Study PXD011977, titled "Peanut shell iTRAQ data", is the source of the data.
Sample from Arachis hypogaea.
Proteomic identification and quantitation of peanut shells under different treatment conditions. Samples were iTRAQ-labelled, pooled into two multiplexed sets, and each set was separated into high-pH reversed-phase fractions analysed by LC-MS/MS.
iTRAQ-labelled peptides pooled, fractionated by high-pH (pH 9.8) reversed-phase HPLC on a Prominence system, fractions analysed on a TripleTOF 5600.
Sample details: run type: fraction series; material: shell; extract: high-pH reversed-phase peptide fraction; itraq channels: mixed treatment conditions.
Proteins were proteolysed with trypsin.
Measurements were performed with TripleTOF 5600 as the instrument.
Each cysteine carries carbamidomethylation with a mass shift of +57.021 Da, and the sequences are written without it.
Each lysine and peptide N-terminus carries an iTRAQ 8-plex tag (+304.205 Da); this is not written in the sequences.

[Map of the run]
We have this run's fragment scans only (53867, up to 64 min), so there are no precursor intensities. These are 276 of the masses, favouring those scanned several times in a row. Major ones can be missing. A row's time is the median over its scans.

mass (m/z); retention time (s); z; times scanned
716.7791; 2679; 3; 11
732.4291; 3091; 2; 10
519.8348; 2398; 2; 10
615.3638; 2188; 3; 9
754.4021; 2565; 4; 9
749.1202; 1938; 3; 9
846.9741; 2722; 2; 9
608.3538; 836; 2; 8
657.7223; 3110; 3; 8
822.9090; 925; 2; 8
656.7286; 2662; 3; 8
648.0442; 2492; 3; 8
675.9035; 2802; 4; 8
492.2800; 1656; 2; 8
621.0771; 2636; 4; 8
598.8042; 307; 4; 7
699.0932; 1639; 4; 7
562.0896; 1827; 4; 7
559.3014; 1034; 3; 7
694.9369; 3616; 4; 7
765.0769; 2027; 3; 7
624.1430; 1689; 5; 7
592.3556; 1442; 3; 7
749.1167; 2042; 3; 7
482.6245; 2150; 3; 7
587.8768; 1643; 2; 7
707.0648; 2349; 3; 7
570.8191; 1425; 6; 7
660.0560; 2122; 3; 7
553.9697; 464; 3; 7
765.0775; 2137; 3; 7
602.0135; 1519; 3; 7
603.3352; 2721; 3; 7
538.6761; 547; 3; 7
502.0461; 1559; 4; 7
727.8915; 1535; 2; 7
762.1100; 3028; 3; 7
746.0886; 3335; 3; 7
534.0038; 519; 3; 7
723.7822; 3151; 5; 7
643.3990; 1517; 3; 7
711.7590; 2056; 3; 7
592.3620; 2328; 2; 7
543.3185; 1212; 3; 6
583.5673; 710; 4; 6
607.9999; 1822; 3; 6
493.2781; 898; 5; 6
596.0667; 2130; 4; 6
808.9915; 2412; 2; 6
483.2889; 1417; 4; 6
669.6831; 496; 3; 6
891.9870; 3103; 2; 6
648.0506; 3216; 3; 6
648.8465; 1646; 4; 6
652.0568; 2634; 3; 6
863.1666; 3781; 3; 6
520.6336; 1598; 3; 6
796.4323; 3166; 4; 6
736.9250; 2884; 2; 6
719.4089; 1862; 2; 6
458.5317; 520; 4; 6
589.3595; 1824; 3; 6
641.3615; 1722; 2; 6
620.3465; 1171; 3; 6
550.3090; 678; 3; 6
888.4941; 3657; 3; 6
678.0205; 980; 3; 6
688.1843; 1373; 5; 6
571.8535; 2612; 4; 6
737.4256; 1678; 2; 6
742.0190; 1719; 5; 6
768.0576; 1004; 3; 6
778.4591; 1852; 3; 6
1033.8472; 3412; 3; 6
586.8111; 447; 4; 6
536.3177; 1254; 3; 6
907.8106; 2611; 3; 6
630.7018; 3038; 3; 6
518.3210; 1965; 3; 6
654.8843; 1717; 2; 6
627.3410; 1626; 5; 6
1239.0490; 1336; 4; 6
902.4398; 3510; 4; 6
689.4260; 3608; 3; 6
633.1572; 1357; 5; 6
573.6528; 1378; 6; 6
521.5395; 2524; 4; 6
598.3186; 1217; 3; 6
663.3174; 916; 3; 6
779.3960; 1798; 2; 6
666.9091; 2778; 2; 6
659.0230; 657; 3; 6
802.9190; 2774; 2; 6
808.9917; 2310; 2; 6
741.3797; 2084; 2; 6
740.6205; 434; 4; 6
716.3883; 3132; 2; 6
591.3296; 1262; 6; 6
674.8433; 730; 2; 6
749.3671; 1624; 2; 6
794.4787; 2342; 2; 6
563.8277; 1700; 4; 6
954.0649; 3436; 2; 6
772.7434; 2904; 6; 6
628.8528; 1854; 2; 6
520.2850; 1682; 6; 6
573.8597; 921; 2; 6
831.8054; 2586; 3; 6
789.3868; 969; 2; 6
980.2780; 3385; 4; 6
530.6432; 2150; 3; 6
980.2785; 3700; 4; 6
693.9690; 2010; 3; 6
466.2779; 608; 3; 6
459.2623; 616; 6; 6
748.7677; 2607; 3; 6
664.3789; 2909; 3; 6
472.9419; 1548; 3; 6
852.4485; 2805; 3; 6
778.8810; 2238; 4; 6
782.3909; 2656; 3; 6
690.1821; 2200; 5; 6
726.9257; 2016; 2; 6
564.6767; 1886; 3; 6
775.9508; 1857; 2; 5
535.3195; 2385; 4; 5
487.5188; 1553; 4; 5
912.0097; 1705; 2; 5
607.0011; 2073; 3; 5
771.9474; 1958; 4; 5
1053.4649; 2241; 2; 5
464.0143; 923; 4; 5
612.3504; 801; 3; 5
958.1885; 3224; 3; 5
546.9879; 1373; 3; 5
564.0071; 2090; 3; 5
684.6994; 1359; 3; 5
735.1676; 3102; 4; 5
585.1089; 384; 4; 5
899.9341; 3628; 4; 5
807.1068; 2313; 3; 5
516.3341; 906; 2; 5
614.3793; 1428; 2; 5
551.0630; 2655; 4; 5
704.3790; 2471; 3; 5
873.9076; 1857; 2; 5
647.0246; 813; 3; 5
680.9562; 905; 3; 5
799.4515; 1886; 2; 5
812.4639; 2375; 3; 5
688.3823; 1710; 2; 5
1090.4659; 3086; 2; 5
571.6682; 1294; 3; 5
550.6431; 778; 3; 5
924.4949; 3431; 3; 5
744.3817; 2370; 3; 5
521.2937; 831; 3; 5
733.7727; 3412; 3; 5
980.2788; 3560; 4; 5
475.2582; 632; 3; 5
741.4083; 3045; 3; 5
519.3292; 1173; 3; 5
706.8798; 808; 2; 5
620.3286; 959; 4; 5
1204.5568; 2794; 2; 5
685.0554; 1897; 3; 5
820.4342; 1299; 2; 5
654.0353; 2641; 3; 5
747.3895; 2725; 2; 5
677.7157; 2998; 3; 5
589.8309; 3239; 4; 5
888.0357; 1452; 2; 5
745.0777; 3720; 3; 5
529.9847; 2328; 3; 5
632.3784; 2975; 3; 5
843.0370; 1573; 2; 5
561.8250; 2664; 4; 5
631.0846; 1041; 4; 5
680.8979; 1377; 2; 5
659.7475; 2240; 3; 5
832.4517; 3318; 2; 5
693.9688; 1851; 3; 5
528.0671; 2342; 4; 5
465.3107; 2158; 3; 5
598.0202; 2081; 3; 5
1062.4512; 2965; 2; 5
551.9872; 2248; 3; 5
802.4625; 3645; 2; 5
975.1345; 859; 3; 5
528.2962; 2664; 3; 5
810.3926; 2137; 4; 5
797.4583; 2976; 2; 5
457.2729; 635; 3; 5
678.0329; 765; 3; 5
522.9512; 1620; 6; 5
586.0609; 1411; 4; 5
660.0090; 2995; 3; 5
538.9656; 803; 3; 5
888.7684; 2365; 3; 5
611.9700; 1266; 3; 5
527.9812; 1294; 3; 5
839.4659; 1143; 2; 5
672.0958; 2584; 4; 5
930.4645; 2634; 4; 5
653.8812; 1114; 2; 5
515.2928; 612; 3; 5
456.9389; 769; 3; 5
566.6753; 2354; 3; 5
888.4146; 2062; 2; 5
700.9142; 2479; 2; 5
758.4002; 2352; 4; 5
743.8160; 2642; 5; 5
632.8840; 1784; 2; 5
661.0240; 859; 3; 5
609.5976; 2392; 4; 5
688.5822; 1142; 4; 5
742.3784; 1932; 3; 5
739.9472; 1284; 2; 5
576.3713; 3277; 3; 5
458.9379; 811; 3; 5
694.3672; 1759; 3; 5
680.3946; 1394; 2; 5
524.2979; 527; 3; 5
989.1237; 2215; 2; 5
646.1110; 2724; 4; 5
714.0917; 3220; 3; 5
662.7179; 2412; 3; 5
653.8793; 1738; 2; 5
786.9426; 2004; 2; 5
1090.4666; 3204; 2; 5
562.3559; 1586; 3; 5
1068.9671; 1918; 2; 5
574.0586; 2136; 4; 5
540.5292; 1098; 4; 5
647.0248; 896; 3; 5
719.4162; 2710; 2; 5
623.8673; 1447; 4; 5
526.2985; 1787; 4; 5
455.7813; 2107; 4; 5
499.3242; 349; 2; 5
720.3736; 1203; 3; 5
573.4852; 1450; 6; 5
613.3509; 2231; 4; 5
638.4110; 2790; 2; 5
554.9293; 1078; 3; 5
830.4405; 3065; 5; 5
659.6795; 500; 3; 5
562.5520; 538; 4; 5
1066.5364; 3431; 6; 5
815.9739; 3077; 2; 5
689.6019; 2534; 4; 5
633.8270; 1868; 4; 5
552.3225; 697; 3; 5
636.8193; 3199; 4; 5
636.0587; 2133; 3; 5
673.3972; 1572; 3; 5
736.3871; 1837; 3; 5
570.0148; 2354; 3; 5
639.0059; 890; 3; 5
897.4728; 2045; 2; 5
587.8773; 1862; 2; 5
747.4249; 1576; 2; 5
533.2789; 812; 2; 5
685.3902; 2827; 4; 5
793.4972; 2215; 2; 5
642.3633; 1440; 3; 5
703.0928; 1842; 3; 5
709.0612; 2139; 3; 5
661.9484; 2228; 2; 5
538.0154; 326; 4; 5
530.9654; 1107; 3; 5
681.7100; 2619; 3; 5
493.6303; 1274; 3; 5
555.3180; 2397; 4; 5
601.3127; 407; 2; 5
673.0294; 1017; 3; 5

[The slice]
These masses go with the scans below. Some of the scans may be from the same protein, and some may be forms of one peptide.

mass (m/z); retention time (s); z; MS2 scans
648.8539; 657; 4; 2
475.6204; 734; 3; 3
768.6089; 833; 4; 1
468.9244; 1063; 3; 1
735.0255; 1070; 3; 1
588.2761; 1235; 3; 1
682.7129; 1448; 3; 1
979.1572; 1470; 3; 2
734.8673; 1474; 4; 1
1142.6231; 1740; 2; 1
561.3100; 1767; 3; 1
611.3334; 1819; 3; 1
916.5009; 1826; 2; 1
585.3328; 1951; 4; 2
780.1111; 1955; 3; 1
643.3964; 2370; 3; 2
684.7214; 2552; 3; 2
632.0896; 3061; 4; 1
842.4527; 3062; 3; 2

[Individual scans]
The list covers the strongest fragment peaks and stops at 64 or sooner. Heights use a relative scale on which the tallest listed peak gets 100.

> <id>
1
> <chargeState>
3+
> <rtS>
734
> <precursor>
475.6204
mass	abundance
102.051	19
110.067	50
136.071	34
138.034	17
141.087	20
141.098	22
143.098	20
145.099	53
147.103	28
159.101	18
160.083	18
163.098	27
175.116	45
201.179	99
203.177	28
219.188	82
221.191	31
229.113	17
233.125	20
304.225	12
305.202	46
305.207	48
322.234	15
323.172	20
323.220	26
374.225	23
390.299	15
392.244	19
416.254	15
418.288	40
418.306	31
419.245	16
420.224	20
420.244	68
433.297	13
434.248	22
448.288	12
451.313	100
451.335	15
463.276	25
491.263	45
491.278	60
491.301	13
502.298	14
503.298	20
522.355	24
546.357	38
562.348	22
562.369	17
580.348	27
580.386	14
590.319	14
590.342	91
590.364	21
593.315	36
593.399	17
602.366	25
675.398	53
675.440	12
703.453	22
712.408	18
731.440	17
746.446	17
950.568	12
Candidate sequences:
  DAVIEAAK 0.70
  IQENNAK 0.10
Protein: biotin synthase (Ahy_B09g098351, A0A444XR09), if the peptide is right
Identified fragments for the leading candidate: 392.244 is a1, 420.244 is b1, 451.313 is y1, 463.276 is a2, 491.278 is b2, 522.355 is y2, 562.348 is a3, 590.342 is b3, 593.399 is y3

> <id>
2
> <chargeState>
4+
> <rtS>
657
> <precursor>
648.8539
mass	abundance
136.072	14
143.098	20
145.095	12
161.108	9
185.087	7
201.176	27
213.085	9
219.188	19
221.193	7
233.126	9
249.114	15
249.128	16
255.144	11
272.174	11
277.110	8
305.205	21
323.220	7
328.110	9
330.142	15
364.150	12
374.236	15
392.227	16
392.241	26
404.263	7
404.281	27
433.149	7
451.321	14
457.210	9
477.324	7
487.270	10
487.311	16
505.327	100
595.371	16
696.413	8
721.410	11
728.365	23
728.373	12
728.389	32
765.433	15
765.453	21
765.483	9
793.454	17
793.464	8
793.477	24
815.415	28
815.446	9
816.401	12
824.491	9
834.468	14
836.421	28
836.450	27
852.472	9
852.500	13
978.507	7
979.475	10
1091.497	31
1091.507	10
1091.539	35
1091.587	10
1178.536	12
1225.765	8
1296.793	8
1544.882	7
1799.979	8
Candidate sequences:
  VTSEDPDDGFKPTSGK 0.99
Protein: Uncharacterized protein (Ahy_A07g033568, A0A445C9V3)
Identified fragments: 404.281 is b1, 451.321 is y1, 487.311 is b2-18, 505.327 is b2, 595.371 is y3, 696.413 is y4, 721.410 is b4, 793.477 is y5, 836.421 is b5, 1225.765 is y6, 1544.882 is y9

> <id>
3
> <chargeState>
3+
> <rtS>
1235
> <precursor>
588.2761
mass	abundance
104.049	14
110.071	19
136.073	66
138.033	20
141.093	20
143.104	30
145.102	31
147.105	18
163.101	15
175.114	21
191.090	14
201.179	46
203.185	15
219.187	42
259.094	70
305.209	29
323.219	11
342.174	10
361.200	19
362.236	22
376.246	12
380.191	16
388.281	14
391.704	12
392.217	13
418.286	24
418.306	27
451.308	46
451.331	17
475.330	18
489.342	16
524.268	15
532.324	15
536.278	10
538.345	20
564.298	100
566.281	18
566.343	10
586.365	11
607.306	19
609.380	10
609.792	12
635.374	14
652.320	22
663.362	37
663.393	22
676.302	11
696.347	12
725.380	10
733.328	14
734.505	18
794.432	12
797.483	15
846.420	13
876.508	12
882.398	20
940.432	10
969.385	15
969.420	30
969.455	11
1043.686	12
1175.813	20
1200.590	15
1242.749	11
Candidate sequences:
  SGDVMSDDQYWR 0.99
Protein: C3H1-type domain-containing protein (Ahy_A01g001613, A0A445ENX2)
Identified fragments: 361.200 is y2, 524.268 is y3, 564.298 is b3, 635.374 is a4, 652.320 is y4, 663.362 is b4, 882.398 is y6, 969.420 is y7

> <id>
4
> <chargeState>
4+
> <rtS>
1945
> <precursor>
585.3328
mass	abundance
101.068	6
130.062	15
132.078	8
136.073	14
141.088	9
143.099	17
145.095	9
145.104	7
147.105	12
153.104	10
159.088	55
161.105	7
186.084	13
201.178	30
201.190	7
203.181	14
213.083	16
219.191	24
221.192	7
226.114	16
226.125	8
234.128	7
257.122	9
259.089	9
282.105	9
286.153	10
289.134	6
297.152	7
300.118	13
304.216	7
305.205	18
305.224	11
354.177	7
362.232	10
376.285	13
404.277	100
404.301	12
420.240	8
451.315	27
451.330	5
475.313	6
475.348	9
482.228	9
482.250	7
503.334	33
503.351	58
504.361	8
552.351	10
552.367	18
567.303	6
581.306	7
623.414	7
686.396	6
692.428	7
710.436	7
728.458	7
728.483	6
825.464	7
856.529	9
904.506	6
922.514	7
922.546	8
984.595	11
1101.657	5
Candidate sequences:
  VVPQAGQVWFPDSATK 0.99
Protein: Uncharacterized protein (Ahy_A07g033568, A0A445C9V3)
Identified fragments: 300.118 is internal PDS, 354.177 is internal PQAG, 376.285 is a1, 404.277 is b1, 451.315 is y1, 475.348 is a2, 503.351 is b2, 552.367 is y2, 581.306 is internal PQAGQV, 623.414 is y3, 692.428 is y4-18, 710.436 is y4, 728.458 is b4, 825.464 is y5, 856.529 is b6, 904.506 is y6-18, 922.514 is y6, 984.595 is b7

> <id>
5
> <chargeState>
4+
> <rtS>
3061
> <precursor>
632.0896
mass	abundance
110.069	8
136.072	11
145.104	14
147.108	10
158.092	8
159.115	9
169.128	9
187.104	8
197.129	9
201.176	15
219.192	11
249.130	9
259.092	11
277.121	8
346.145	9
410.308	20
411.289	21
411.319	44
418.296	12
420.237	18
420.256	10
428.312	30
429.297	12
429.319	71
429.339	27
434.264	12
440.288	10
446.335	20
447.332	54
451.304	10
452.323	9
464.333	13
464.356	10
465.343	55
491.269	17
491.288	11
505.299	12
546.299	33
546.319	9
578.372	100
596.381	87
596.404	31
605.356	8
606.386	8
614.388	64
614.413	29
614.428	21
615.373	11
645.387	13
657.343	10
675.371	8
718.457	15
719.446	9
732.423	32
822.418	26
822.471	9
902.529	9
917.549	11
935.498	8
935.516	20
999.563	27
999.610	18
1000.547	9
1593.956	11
Candidate sequences:
  DAPSFLFESVEPGLSVSNIGR 0.90
Protein: anthranilate synthase (Ahy_B09g099660, A0A444XUC6)
Identified fragments: 158.092 is y1-17, 420.237 is b1, 491.269 is b2, 546.299 is y5, 657.343 is b4-18, 675.371 is b4, 822.418 is b5, 935.516 is b6, 999.563 is y10

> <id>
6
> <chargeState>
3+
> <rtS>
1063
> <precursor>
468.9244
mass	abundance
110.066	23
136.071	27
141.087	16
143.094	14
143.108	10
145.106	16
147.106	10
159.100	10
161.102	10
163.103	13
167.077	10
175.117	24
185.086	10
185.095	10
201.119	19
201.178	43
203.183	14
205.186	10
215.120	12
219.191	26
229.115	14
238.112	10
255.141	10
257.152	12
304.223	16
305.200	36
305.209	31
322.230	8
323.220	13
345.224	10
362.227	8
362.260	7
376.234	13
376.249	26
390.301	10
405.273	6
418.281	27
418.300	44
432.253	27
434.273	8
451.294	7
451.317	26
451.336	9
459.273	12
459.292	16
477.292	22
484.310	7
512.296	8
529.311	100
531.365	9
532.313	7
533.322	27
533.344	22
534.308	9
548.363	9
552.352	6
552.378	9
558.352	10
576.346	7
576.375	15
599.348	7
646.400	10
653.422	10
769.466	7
Candidate sequences:
  LDLDDPSAVR 0.99
Protein: Uncharacterized protein (Ahy_A07g033568, A0A445C9V3)
Identified fragments: 175.117 is y1, 305.209 is tag ion, 345.224 is y3, 390.301 is a1, 418.300 is b1, 432.253 is y4, 529.311 is y5, 533.322 is b2, 646.400 is b3

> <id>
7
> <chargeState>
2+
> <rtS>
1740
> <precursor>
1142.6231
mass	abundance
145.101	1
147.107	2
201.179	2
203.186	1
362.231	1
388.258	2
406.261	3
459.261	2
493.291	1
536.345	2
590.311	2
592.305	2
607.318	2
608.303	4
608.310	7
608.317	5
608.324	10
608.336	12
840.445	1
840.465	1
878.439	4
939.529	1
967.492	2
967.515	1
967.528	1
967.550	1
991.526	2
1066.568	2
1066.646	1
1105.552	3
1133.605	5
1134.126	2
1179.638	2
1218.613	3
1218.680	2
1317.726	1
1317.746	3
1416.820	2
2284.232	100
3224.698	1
Candidate sequences:
  TSDPYVVLNLGTQTSQTR 0.99
Protein: ADP-ribosylation factor GTPase-activating protein (Ahy_Scaffold6g107844, A0A444WNZ6)
Identified fragments: 406.261 is b1, 493.291 is b2, 590.311 is b3-18, 592.305 is y5, 608.317 is b3, 878.439 is y8, 967.515 is b6, 991.526 is y9, 1066.568 is b7, 1105.552 is y10, 1133.605 is precursor-18(2+), 1179.638 is b8, 1317.726 is y12

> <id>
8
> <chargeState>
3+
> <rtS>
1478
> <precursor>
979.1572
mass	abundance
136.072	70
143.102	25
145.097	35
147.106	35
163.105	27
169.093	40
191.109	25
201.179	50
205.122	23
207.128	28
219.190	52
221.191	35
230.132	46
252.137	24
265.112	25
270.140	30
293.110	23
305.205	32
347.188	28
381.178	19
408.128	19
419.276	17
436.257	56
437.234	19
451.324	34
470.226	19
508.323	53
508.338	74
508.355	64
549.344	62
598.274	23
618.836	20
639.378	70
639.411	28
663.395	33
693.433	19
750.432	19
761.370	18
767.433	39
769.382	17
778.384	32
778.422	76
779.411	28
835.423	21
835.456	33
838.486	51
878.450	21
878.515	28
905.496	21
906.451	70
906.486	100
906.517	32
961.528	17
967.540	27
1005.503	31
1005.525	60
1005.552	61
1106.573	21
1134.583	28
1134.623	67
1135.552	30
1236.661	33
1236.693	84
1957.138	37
Candidate sequences:
  MLNDGAVEYEDGTPATEAQMGK 0.99
Protein: Cytochrome c domain-containing protein (Ahy_A10g047207, A0A445B1W5)
Identified fragments: 436.257 is b1, 451.324 is y1, 470.226 is internal PATEA, 508.338 is y2, 549.344 is b2, 618.836 is y9(2+), 639.378 is y3, 663.395 is b3, 761.370 is b4-17, 767.433 is y4, 778.422 is b4, 835.423 is b5, 838.486 is y5, 906.451 is b6, 967.540 is y6, 1005.525 is b7, 1134.583 is b8, 1236.661 is y9

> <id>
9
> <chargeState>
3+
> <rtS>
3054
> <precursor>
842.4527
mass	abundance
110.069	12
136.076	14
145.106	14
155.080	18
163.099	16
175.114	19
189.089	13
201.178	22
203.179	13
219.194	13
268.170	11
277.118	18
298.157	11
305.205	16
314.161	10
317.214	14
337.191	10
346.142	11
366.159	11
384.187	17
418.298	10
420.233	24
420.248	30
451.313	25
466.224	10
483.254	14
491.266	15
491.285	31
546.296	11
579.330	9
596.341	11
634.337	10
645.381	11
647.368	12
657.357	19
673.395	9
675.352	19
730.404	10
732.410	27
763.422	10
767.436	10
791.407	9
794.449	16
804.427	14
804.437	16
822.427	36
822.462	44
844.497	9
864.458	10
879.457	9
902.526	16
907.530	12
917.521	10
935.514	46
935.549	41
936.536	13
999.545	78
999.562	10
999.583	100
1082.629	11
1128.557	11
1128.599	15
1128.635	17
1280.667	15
Same neutral mass as scan 5, in a different charge state and at about the same time. Shared peaks include that scan's b1, b5, b6, y5 and y10.
Candidate sequences:
  DAPSFLFESVEPGLSVSNIGR 0.90
Protein: anthranilate synthase (Ahy_B09g099660, A0A444XUC6)
Identified fragments: 420.233 is b1, 491.285 is b2, 546.296 is y5, 647.368 is a4, 657.357 is b4-18, 675.352 is b4, 732.410 is y7, 804.427 is b5-18, 822.427 is b5, 917.521 is b6-18, 935.514 is b6, 999.562 is y10, 1128.599 is y11, 1280.667 is b9-18

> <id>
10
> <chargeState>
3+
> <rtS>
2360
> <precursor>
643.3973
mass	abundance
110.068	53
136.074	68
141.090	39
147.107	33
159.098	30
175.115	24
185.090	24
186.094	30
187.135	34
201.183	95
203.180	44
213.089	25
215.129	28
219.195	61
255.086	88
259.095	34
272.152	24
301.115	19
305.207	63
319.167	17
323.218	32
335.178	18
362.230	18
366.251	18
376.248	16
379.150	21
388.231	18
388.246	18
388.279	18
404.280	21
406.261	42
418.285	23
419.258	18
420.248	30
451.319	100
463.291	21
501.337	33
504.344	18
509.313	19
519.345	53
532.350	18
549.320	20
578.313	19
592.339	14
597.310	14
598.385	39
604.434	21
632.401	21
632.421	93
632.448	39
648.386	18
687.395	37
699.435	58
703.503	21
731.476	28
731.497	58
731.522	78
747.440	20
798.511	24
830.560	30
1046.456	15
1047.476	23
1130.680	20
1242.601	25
Candidate sequences:
  TILVVANDVTFK 0.99
Protein: Uncharacterized protein (Ahy_A07g033568, A0A445C9V3)
Identified fragments: 301.115 is internal AND, 406.261 is b1, 451.319 is y1, 501.337 is b2-18, 519.345 is b2, 598.385 is y2, 604.434 is a3, 632.421 is b3, 699.435 is y3, 703.503 is a4, 731.497 is b4, 798.511 is y4, 830.560 is b5, 1130.680 is b8

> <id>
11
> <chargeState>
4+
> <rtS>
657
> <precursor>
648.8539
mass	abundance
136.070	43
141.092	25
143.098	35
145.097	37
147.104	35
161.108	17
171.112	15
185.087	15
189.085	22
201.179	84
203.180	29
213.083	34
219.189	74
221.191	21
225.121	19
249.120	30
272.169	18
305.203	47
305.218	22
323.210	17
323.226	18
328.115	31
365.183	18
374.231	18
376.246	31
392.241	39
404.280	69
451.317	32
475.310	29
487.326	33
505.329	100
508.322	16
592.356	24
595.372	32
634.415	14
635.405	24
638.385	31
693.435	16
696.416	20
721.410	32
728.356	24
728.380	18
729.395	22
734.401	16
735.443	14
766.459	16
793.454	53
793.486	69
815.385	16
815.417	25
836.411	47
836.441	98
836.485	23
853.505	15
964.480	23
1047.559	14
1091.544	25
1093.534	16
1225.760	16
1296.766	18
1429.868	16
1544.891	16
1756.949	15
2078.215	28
The same precursor as scan 2 and at about the same time. The peaks in common include that scan's b2, b4, y1, y3, y4, y5, y6 and y9.
Candidate sequences:
  VTSEDPDDGFKPTSGK 0.99
Protein: Uncharacterized protein (Ahy_A07g033568, A0A445C9V3)
Identified fragments: 328.115 is internal DPD, 404.280 is b1, 451.317 is y1, 487.326 is b2-18, 505.329 is b2, 592.356 is b3, 595.372 is y3, 696.416 is y4, 721.410 is b4, 793.486 is y5, 836.441 is b5, 1225.760 is y6, 1429.868 is y8, 1544.891 is y9, 1756.949 is y11

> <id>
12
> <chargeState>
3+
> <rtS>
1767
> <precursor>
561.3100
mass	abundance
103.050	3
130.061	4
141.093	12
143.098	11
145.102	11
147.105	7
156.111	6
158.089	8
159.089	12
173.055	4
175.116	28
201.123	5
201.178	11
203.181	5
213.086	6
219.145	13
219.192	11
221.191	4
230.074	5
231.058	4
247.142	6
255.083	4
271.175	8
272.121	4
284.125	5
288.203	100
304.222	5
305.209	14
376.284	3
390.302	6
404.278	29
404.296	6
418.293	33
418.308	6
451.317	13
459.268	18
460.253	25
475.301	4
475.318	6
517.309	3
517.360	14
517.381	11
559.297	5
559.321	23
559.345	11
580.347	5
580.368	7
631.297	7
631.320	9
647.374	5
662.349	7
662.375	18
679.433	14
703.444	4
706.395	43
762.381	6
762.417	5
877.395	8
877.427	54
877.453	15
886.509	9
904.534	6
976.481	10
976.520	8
Candidate sequences:
  IGGDDDVFVGDIR 0.90
Protein: NAD(P)-binding domain-containing protein (Ahy_B02g060727, A0A445AJ72)
Identified fragments: 173.055 is internal GD, 175.116 is y1, 247.142 is internal VF, 271.175 is y2-17, 272.121 is internal VGD, 288.203 is y2, 390.302 is a1, 418.293 is b1, 460.253 is y4, 475.318 is b2, 559.321 is y5, 647.374 is b4, 706.395 is y6, 762.381 is b5, 877.427 is b6, 976.481 is b7

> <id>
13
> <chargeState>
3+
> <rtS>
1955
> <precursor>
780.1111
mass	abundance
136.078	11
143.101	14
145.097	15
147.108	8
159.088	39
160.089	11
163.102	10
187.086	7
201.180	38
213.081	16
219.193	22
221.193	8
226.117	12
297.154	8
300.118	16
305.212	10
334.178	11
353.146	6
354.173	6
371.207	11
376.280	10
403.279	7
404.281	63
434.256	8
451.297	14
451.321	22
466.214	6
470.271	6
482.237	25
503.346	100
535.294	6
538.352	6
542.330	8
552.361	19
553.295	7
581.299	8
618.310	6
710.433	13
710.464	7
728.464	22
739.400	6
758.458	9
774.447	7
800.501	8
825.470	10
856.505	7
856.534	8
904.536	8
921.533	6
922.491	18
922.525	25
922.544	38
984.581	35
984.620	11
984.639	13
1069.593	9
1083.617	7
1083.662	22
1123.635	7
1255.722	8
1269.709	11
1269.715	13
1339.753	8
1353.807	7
Same neutral mass as scan 4, at another charge and at about the same time. Shared peaks include that scan's b2, b4, b7, y1, y2, y4, y5 and y6.
Candidate sequences:
  VVPQAGQVWFPDSATK 0.99
Protein: Uncharacterized protein (Ahy_A07g033568, A0A445C9V3)
Identified fragments: 226.117 is internal PQ, 297.154 is internal PQA, 300.118 is internal PDS, 305.212 is tag ion, 376.280 is a1, 404.281 is b1, 451.321 is y1, 482.237 is internal PQAGQ, 503.346 is b2, 535.294 is y7(2+), 552.361 is y2, 710.433 is y4, 710.464 is b4-18, 728.464 is b4, 825.470 is y5, 856.505 is b6, 922.525 is y6, 984.581 is b7, 1069.593 is y7, 1083.662 is b8, 1269.715 is b9

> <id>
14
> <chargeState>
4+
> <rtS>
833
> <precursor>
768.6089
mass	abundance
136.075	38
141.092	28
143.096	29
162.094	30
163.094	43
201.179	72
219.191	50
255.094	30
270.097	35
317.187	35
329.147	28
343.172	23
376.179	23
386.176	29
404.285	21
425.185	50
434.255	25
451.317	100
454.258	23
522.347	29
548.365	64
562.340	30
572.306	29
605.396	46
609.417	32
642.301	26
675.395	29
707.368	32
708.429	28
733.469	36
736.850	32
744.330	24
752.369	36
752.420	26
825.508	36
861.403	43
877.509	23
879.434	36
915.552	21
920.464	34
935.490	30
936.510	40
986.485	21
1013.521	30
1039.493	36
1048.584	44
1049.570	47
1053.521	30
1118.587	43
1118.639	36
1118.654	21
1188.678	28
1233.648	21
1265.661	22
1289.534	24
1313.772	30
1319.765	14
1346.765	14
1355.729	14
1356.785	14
Candidate sequences: no reliable match

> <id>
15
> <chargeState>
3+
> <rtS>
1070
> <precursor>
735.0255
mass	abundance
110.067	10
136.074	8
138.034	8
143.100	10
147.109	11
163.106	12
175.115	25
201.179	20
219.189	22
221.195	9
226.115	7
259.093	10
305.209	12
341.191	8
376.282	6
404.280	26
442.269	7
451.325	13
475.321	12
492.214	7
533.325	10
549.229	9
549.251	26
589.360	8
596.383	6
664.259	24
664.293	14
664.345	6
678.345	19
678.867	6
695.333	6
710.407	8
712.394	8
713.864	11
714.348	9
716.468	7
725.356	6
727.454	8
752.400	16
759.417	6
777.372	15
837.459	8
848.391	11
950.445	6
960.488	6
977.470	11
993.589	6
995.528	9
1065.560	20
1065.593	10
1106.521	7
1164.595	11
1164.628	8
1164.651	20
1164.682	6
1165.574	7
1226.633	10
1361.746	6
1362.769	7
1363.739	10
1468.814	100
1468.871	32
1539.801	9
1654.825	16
Candidate sequences:
  LDRYSSAEEALN[Deamidated]GGMER 0.98
Protein: anthranilate synthase (Ahy_B09g099660, A0A444XUC6)
Identified fragments: 136.074 is Y immonium, 492.214 is y4, 533.325 is b2, 549.251 is y5, 664.259 is y6, 678.345 is b9(2+), 713.864 is b10(2+), 848.391 is y8, 950.445 is b15(2+), 1226.633 is b8, 1539.801 is b11, 1654.825 is b12

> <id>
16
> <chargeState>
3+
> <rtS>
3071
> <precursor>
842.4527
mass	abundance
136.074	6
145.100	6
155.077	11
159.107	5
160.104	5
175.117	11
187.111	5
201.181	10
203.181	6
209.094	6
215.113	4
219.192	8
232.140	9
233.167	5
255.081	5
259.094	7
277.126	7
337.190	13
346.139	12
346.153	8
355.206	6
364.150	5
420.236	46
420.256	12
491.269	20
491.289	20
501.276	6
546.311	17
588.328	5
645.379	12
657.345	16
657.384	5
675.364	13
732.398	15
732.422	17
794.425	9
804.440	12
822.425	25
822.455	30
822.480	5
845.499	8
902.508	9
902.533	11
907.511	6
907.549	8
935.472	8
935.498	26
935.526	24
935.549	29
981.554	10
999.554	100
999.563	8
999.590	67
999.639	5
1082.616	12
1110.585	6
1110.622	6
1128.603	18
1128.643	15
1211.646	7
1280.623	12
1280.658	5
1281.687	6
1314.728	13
The same precursor as scan 9 and at about the same time. Shared peaks include scan 9's b1, b4, b5, b6, y7, y10 and y11.
Candidate sequences:
  DAPSFLFESVEPGLSVSNIGR 0.99
Protein: anthranilate synthase (Ahy_B09g099660, A0A444XUC6)
Identified fragments: 175.117 is y1, 215.113 is y2-17, 232.140 is y2, 346.139 is internal FES-18, 364.150 is internal FES, 420.236 is b1, 491.269 is b2, 588.328 is b3, 645.379 is y6, 657.345 is b4-18, 675.364 is b4, 732.398 is y7, 822.425 is b5, 845.499 is y8, 902.508 is y9, 935.526 is b6, 981.554 is y10-18, 999.563 is y10, 1110.585 is y11-18, 1128.603 is y11, 1211.646 is b8, 1280.658 is b9-18

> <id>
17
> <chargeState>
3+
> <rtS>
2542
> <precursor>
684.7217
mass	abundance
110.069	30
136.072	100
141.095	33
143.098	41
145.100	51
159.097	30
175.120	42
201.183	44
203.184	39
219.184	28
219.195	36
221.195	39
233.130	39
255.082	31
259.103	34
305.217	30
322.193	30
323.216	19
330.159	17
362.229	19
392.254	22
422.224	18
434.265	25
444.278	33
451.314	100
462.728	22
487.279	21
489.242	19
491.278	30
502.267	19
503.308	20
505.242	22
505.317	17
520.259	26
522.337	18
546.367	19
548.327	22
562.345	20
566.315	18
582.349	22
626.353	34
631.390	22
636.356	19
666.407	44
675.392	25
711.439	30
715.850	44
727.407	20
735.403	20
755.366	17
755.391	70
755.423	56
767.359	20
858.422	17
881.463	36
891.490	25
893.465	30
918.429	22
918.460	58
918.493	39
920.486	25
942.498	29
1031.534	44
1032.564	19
Candidate sequences:
  SYAEYLIELSQK 0.98
Protein: heme oxygenase (biliverdin-producing) (Ahy_A04g020992, A0A445DIZ5)
Identified fragments: 451.314 is y1, 562.345 is y2-17, 626.353 is b3, 666.407 is y3, 755.391 is b4, 918.460 is b5, 1031.534 is b6

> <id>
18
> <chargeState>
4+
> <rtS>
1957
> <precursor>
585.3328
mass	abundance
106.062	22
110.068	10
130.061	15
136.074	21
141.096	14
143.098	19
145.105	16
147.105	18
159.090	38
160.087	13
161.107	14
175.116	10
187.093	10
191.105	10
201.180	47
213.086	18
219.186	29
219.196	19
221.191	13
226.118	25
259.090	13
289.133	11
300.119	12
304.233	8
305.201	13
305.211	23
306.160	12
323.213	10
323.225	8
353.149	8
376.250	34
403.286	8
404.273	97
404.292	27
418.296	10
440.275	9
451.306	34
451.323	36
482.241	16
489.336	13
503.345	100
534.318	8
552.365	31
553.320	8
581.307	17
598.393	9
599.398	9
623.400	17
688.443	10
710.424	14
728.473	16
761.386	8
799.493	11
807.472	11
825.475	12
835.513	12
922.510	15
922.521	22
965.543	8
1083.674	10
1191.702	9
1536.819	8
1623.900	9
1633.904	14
Same precursor as scan 4 and at about the same time. Shared peaks include that scan's b2, b4, y1, y2, y3, y4, y5 and y6.
Candidate sequences:
  VVPQAGQVWFPDSATK 0.99
Protein: Uncharacterized protein (Ahy_A07g033568, A0A445C9V3)
Identified fragments: 159.090 is W immonium, 300.119 is internal PDS, 305.211 is tag ion, 404.273 is b1, 451.323 is y1, 503.345 is b2, 552.365 is y2, 623.400 is y3, 710.424 is y4, 728.473 is b4, 761.386 is y11-18(2+), 799.493 is b5, 825.475 is y5, 922.510 is y6

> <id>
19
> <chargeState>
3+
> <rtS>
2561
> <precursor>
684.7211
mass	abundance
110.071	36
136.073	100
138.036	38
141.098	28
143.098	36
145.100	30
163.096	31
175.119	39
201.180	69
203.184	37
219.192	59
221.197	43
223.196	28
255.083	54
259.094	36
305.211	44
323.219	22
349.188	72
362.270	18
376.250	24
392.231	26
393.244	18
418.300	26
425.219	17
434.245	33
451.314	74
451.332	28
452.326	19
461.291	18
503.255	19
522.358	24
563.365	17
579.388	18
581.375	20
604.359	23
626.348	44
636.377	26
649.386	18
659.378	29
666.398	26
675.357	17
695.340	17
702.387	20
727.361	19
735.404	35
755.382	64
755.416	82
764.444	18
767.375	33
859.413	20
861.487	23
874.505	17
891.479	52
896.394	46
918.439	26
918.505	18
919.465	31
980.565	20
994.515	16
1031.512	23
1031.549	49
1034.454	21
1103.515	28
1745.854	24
The same precursor as scan 17 and at about the same time. The peaks in common include scan 17's b3, b4, b5, b6, y1 and y3.
Candidate sequences:
  SYAEYLIELSQK 0.99
Protein: heme oxygenase (biliverdin-producing) (Ahy_A04g020992, A0A445DIZ5)
Identified fragments: 136.073 is Y immonium, 305.211 is tag ion, 451.314 is y1, 579.388 is y2, 626.348 is b3, 649.386 is y8(2+), 666.398 is y3, 755.382 is b4, 918.439 is b5, 1031.549 is b6

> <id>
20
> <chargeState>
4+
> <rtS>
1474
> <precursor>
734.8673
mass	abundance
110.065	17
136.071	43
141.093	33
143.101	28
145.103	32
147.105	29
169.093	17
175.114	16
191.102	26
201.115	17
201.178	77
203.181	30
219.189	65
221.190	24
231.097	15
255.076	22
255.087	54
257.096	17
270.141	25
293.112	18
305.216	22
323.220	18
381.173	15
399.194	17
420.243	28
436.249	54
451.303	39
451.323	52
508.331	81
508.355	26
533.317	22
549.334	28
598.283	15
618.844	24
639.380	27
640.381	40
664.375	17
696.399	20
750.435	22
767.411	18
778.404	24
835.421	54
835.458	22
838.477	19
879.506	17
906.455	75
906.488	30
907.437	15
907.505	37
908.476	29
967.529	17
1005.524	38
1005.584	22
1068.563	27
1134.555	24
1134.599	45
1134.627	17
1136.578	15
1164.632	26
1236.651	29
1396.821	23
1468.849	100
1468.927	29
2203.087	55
Candidate sequences:
  MLNDGAVEYEDGTPATEAQMGK with an M+1 precursor 0.99
Protein: Cytochrome c domain-containing protein (Ahy_A10g047207, A0A445B1W5)
Identified fragments: 436.249 is b1, 451.323 is y1, 508.331 is y2, 549.334 is b2, 598.283 is internal PATEAQ, 618.844 is y9(2+), 639.380 is y3, 640.381 is y3 isotope, 778.404 is b4, 835.421 is b5, 838.477 is y5, 906.455 is b6, 967.529 is y6, 1005.524 is b7, 1068.563 is y7, 1134.555 is b8, 1236.651 is y9

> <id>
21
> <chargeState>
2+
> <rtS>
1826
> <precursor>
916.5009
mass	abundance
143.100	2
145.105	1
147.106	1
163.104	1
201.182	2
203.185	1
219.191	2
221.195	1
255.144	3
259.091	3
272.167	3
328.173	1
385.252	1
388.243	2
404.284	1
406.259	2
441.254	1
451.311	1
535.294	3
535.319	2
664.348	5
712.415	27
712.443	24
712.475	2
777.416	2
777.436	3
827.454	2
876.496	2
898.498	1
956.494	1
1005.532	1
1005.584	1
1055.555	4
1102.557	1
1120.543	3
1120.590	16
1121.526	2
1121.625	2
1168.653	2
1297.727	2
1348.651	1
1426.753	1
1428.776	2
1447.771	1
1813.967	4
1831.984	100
Candidate sequences:
  TEEIVEDPMVIPR 0.99
Protein: anthranilate synthase (Ahy_B09g099660, A0A444XUC6)
Identified fragments: 255.144 is y2-17, 272.167 is y2, 385.252 is y3, 406.259 is b1, 441.254 is internal PMVI, 535.294 is b2, 664.348 is b3, 712.415 is y6, 777.436 is b4, 827.454 is y7, 876.496 is b5, 956.494 is y8, 1005.532 is b6, 1055.555 is y9, 1102.557 is b7-18, 1168.653 is y10, 1348.651 is b9, 1426.753 is y12, 1831.984 is precursor

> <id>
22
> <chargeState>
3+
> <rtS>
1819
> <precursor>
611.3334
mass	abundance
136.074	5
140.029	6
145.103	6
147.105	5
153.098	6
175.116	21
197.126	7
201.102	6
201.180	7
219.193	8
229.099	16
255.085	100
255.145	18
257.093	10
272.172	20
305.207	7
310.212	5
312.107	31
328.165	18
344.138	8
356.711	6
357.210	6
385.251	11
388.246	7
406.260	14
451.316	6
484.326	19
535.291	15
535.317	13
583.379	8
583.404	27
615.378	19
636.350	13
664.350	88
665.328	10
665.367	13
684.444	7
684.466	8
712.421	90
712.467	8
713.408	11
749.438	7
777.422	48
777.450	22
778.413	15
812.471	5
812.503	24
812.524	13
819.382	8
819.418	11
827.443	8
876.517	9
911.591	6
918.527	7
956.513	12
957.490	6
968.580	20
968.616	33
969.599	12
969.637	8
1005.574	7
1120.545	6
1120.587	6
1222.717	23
Same neutral mass as scan 21, at another charge and at about the same time. Recurring here: scan 21's b1, b3, b4, y2, y3, y6 and y7.
Candidate sequences:
  TEEIVEDPMVIPR 0.99
Protein: anthranilate synthase (Ahy_B09g099660, A0A444XUC6)
Identified fragments: 175.116 is y1, 255.145 is y2-17, 272.172 is y2, 310.212 is internal VIP, 356.711 is y6(2+), 385.251 is y3, 406.260 is b1, 484.326 is y4, 636.350 is a3, 664.350 is b3, 712.421 is y6, 749.438 is a4, 777.422 is b4, 827.443 is y7, 1120.587 is b7

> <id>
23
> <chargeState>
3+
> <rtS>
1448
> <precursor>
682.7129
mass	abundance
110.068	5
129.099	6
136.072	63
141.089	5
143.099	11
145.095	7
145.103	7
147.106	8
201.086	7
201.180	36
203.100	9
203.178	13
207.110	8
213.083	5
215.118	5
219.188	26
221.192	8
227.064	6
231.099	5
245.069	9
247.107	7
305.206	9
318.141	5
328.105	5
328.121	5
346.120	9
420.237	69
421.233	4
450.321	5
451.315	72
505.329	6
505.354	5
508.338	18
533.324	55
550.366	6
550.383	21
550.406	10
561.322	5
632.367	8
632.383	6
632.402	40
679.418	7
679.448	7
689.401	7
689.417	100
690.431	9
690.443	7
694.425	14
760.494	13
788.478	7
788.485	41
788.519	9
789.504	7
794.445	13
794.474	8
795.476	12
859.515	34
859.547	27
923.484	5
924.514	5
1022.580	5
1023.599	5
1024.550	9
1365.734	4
Candidate sequences:
  DLVGVAYTEDEVK 0.99
Protein: Cytochrome c domain-containing protein (Ahy_A10g047207, A0A445B1W5)
Identified fragments: 346.120 is internal TED, 420.237 is b1, 451.315 is y1, 505.329 is a2, 533.324 is b2, 550.383 is y2, 632.383 is b3, 679.418 is y3, 689.417 is b4, 788.485 is b5, 794.445 is y4, 859.515 is b6, 923.484 is y5, 1022.580 is b7, 1024.550 is y6

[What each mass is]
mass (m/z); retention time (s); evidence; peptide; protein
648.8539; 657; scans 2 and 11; VTSEDPDDGFKPTSGK; Uncharacterized protein (A0A445C9V3)
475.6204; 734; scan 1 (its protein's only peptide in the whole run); DAVIEAAK (uncertain); biotin synthase (A0A444XR09), if the peptide is right (rests on one peptide)
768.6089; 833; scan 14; unknown; -
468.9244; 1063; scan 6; LDLDDPSAVR; Uncharacterized protein (A0A445C9V3)
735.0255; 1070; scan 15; LDRYSSAEEALN[Deamidated]GGMER; anthranilate synthase (A0A444XUC6)
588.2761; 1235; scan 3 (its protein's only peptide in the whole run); SGDVMSDDQYWR; C3H1-type domain-containing protein (A0A445ENX2) (rests on one peptide)
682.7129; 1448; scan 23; DLVGVAYTEDEVK; Cytochrome c domain-containing protein (A0A445B1W5)
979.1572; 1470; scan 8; MLNDGAVEYEDGTPATEAQMGK; Cytochrome c domain-containing protein (A0A445B1W5)
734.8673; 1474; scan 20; MLNDGAVEYEDGTPATEAQMGK with an M+1 precursor; Cytochrome c domain-containing protein (A0A445B1W5)
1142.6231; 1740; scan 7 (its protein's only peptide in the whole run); TSDPYVVLNLGTQTSQTR; ADP-ribosylation factor GTPase-activating protein (A0A444WNZ6) (rests on one peptide)
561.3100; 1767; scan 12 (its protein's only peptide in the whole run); IGGDDDVFVGDIR; NAD(P)-binding domain-containing protein (A0A445AJ72) (rests on one peptide)
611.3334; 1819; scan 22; TEEIVEDPMVIPR; anthranilate synthase (A0A444XUC6)
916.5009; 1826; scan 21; TEEIVEDPMVIPR; anthranilate synthase (A0A444XUC6)
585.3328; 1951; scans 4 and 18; VVPQAGQVWFPDSATK; Uncharacterized protein (A0A445C9V3)
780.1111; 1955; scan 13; VVPQAGQVWFPDSATK; Uncharacterized protein (A0A445C9V3)
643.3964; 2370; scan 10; TILVVANDVTFK; Uncharacterized protein (A0A445C9V3)
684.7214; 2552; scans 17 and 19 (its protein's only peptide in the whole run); SYAEYLIELSQK; heme oxygenase (biliverdin-producing) (A0A445DIZ5) (rests on one peptide)
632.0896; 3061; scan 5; DAPSFLFESVEPGLSVSNIGR; anthranilate synthase (A0A444XUC6)
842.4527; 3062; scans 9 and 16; DAPSFLFESVEPGLSVSNIGR; anthranilate synthase (A0A444XUC6)

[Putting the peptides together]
- Scans 2, 4, 6, 10, 11, 13 and 18: 4 peptides of Uncharacterized protein (Ahy_A07g033568, A0A445C9V3). These scans cover residues 437-452, 748-757, 1602-1613 and 1932-1947 of its 2263 residues.
- Scans 5, 9, 15, 16, 21 and 22: 3 peptides of anthranilate synthase (Ahy_B09g099660, A0A444XUC6). These scans cover residues 91-111, 141-153 and 233-249 of its 578 residues.
- Scans 8, 20 and 23: 2 peptides of Cytochrome c domain-containing protein (Ahy_A10g047207, A0A445B1W5). These scans cover residues 113-125 and 226-247 of its 304 residues.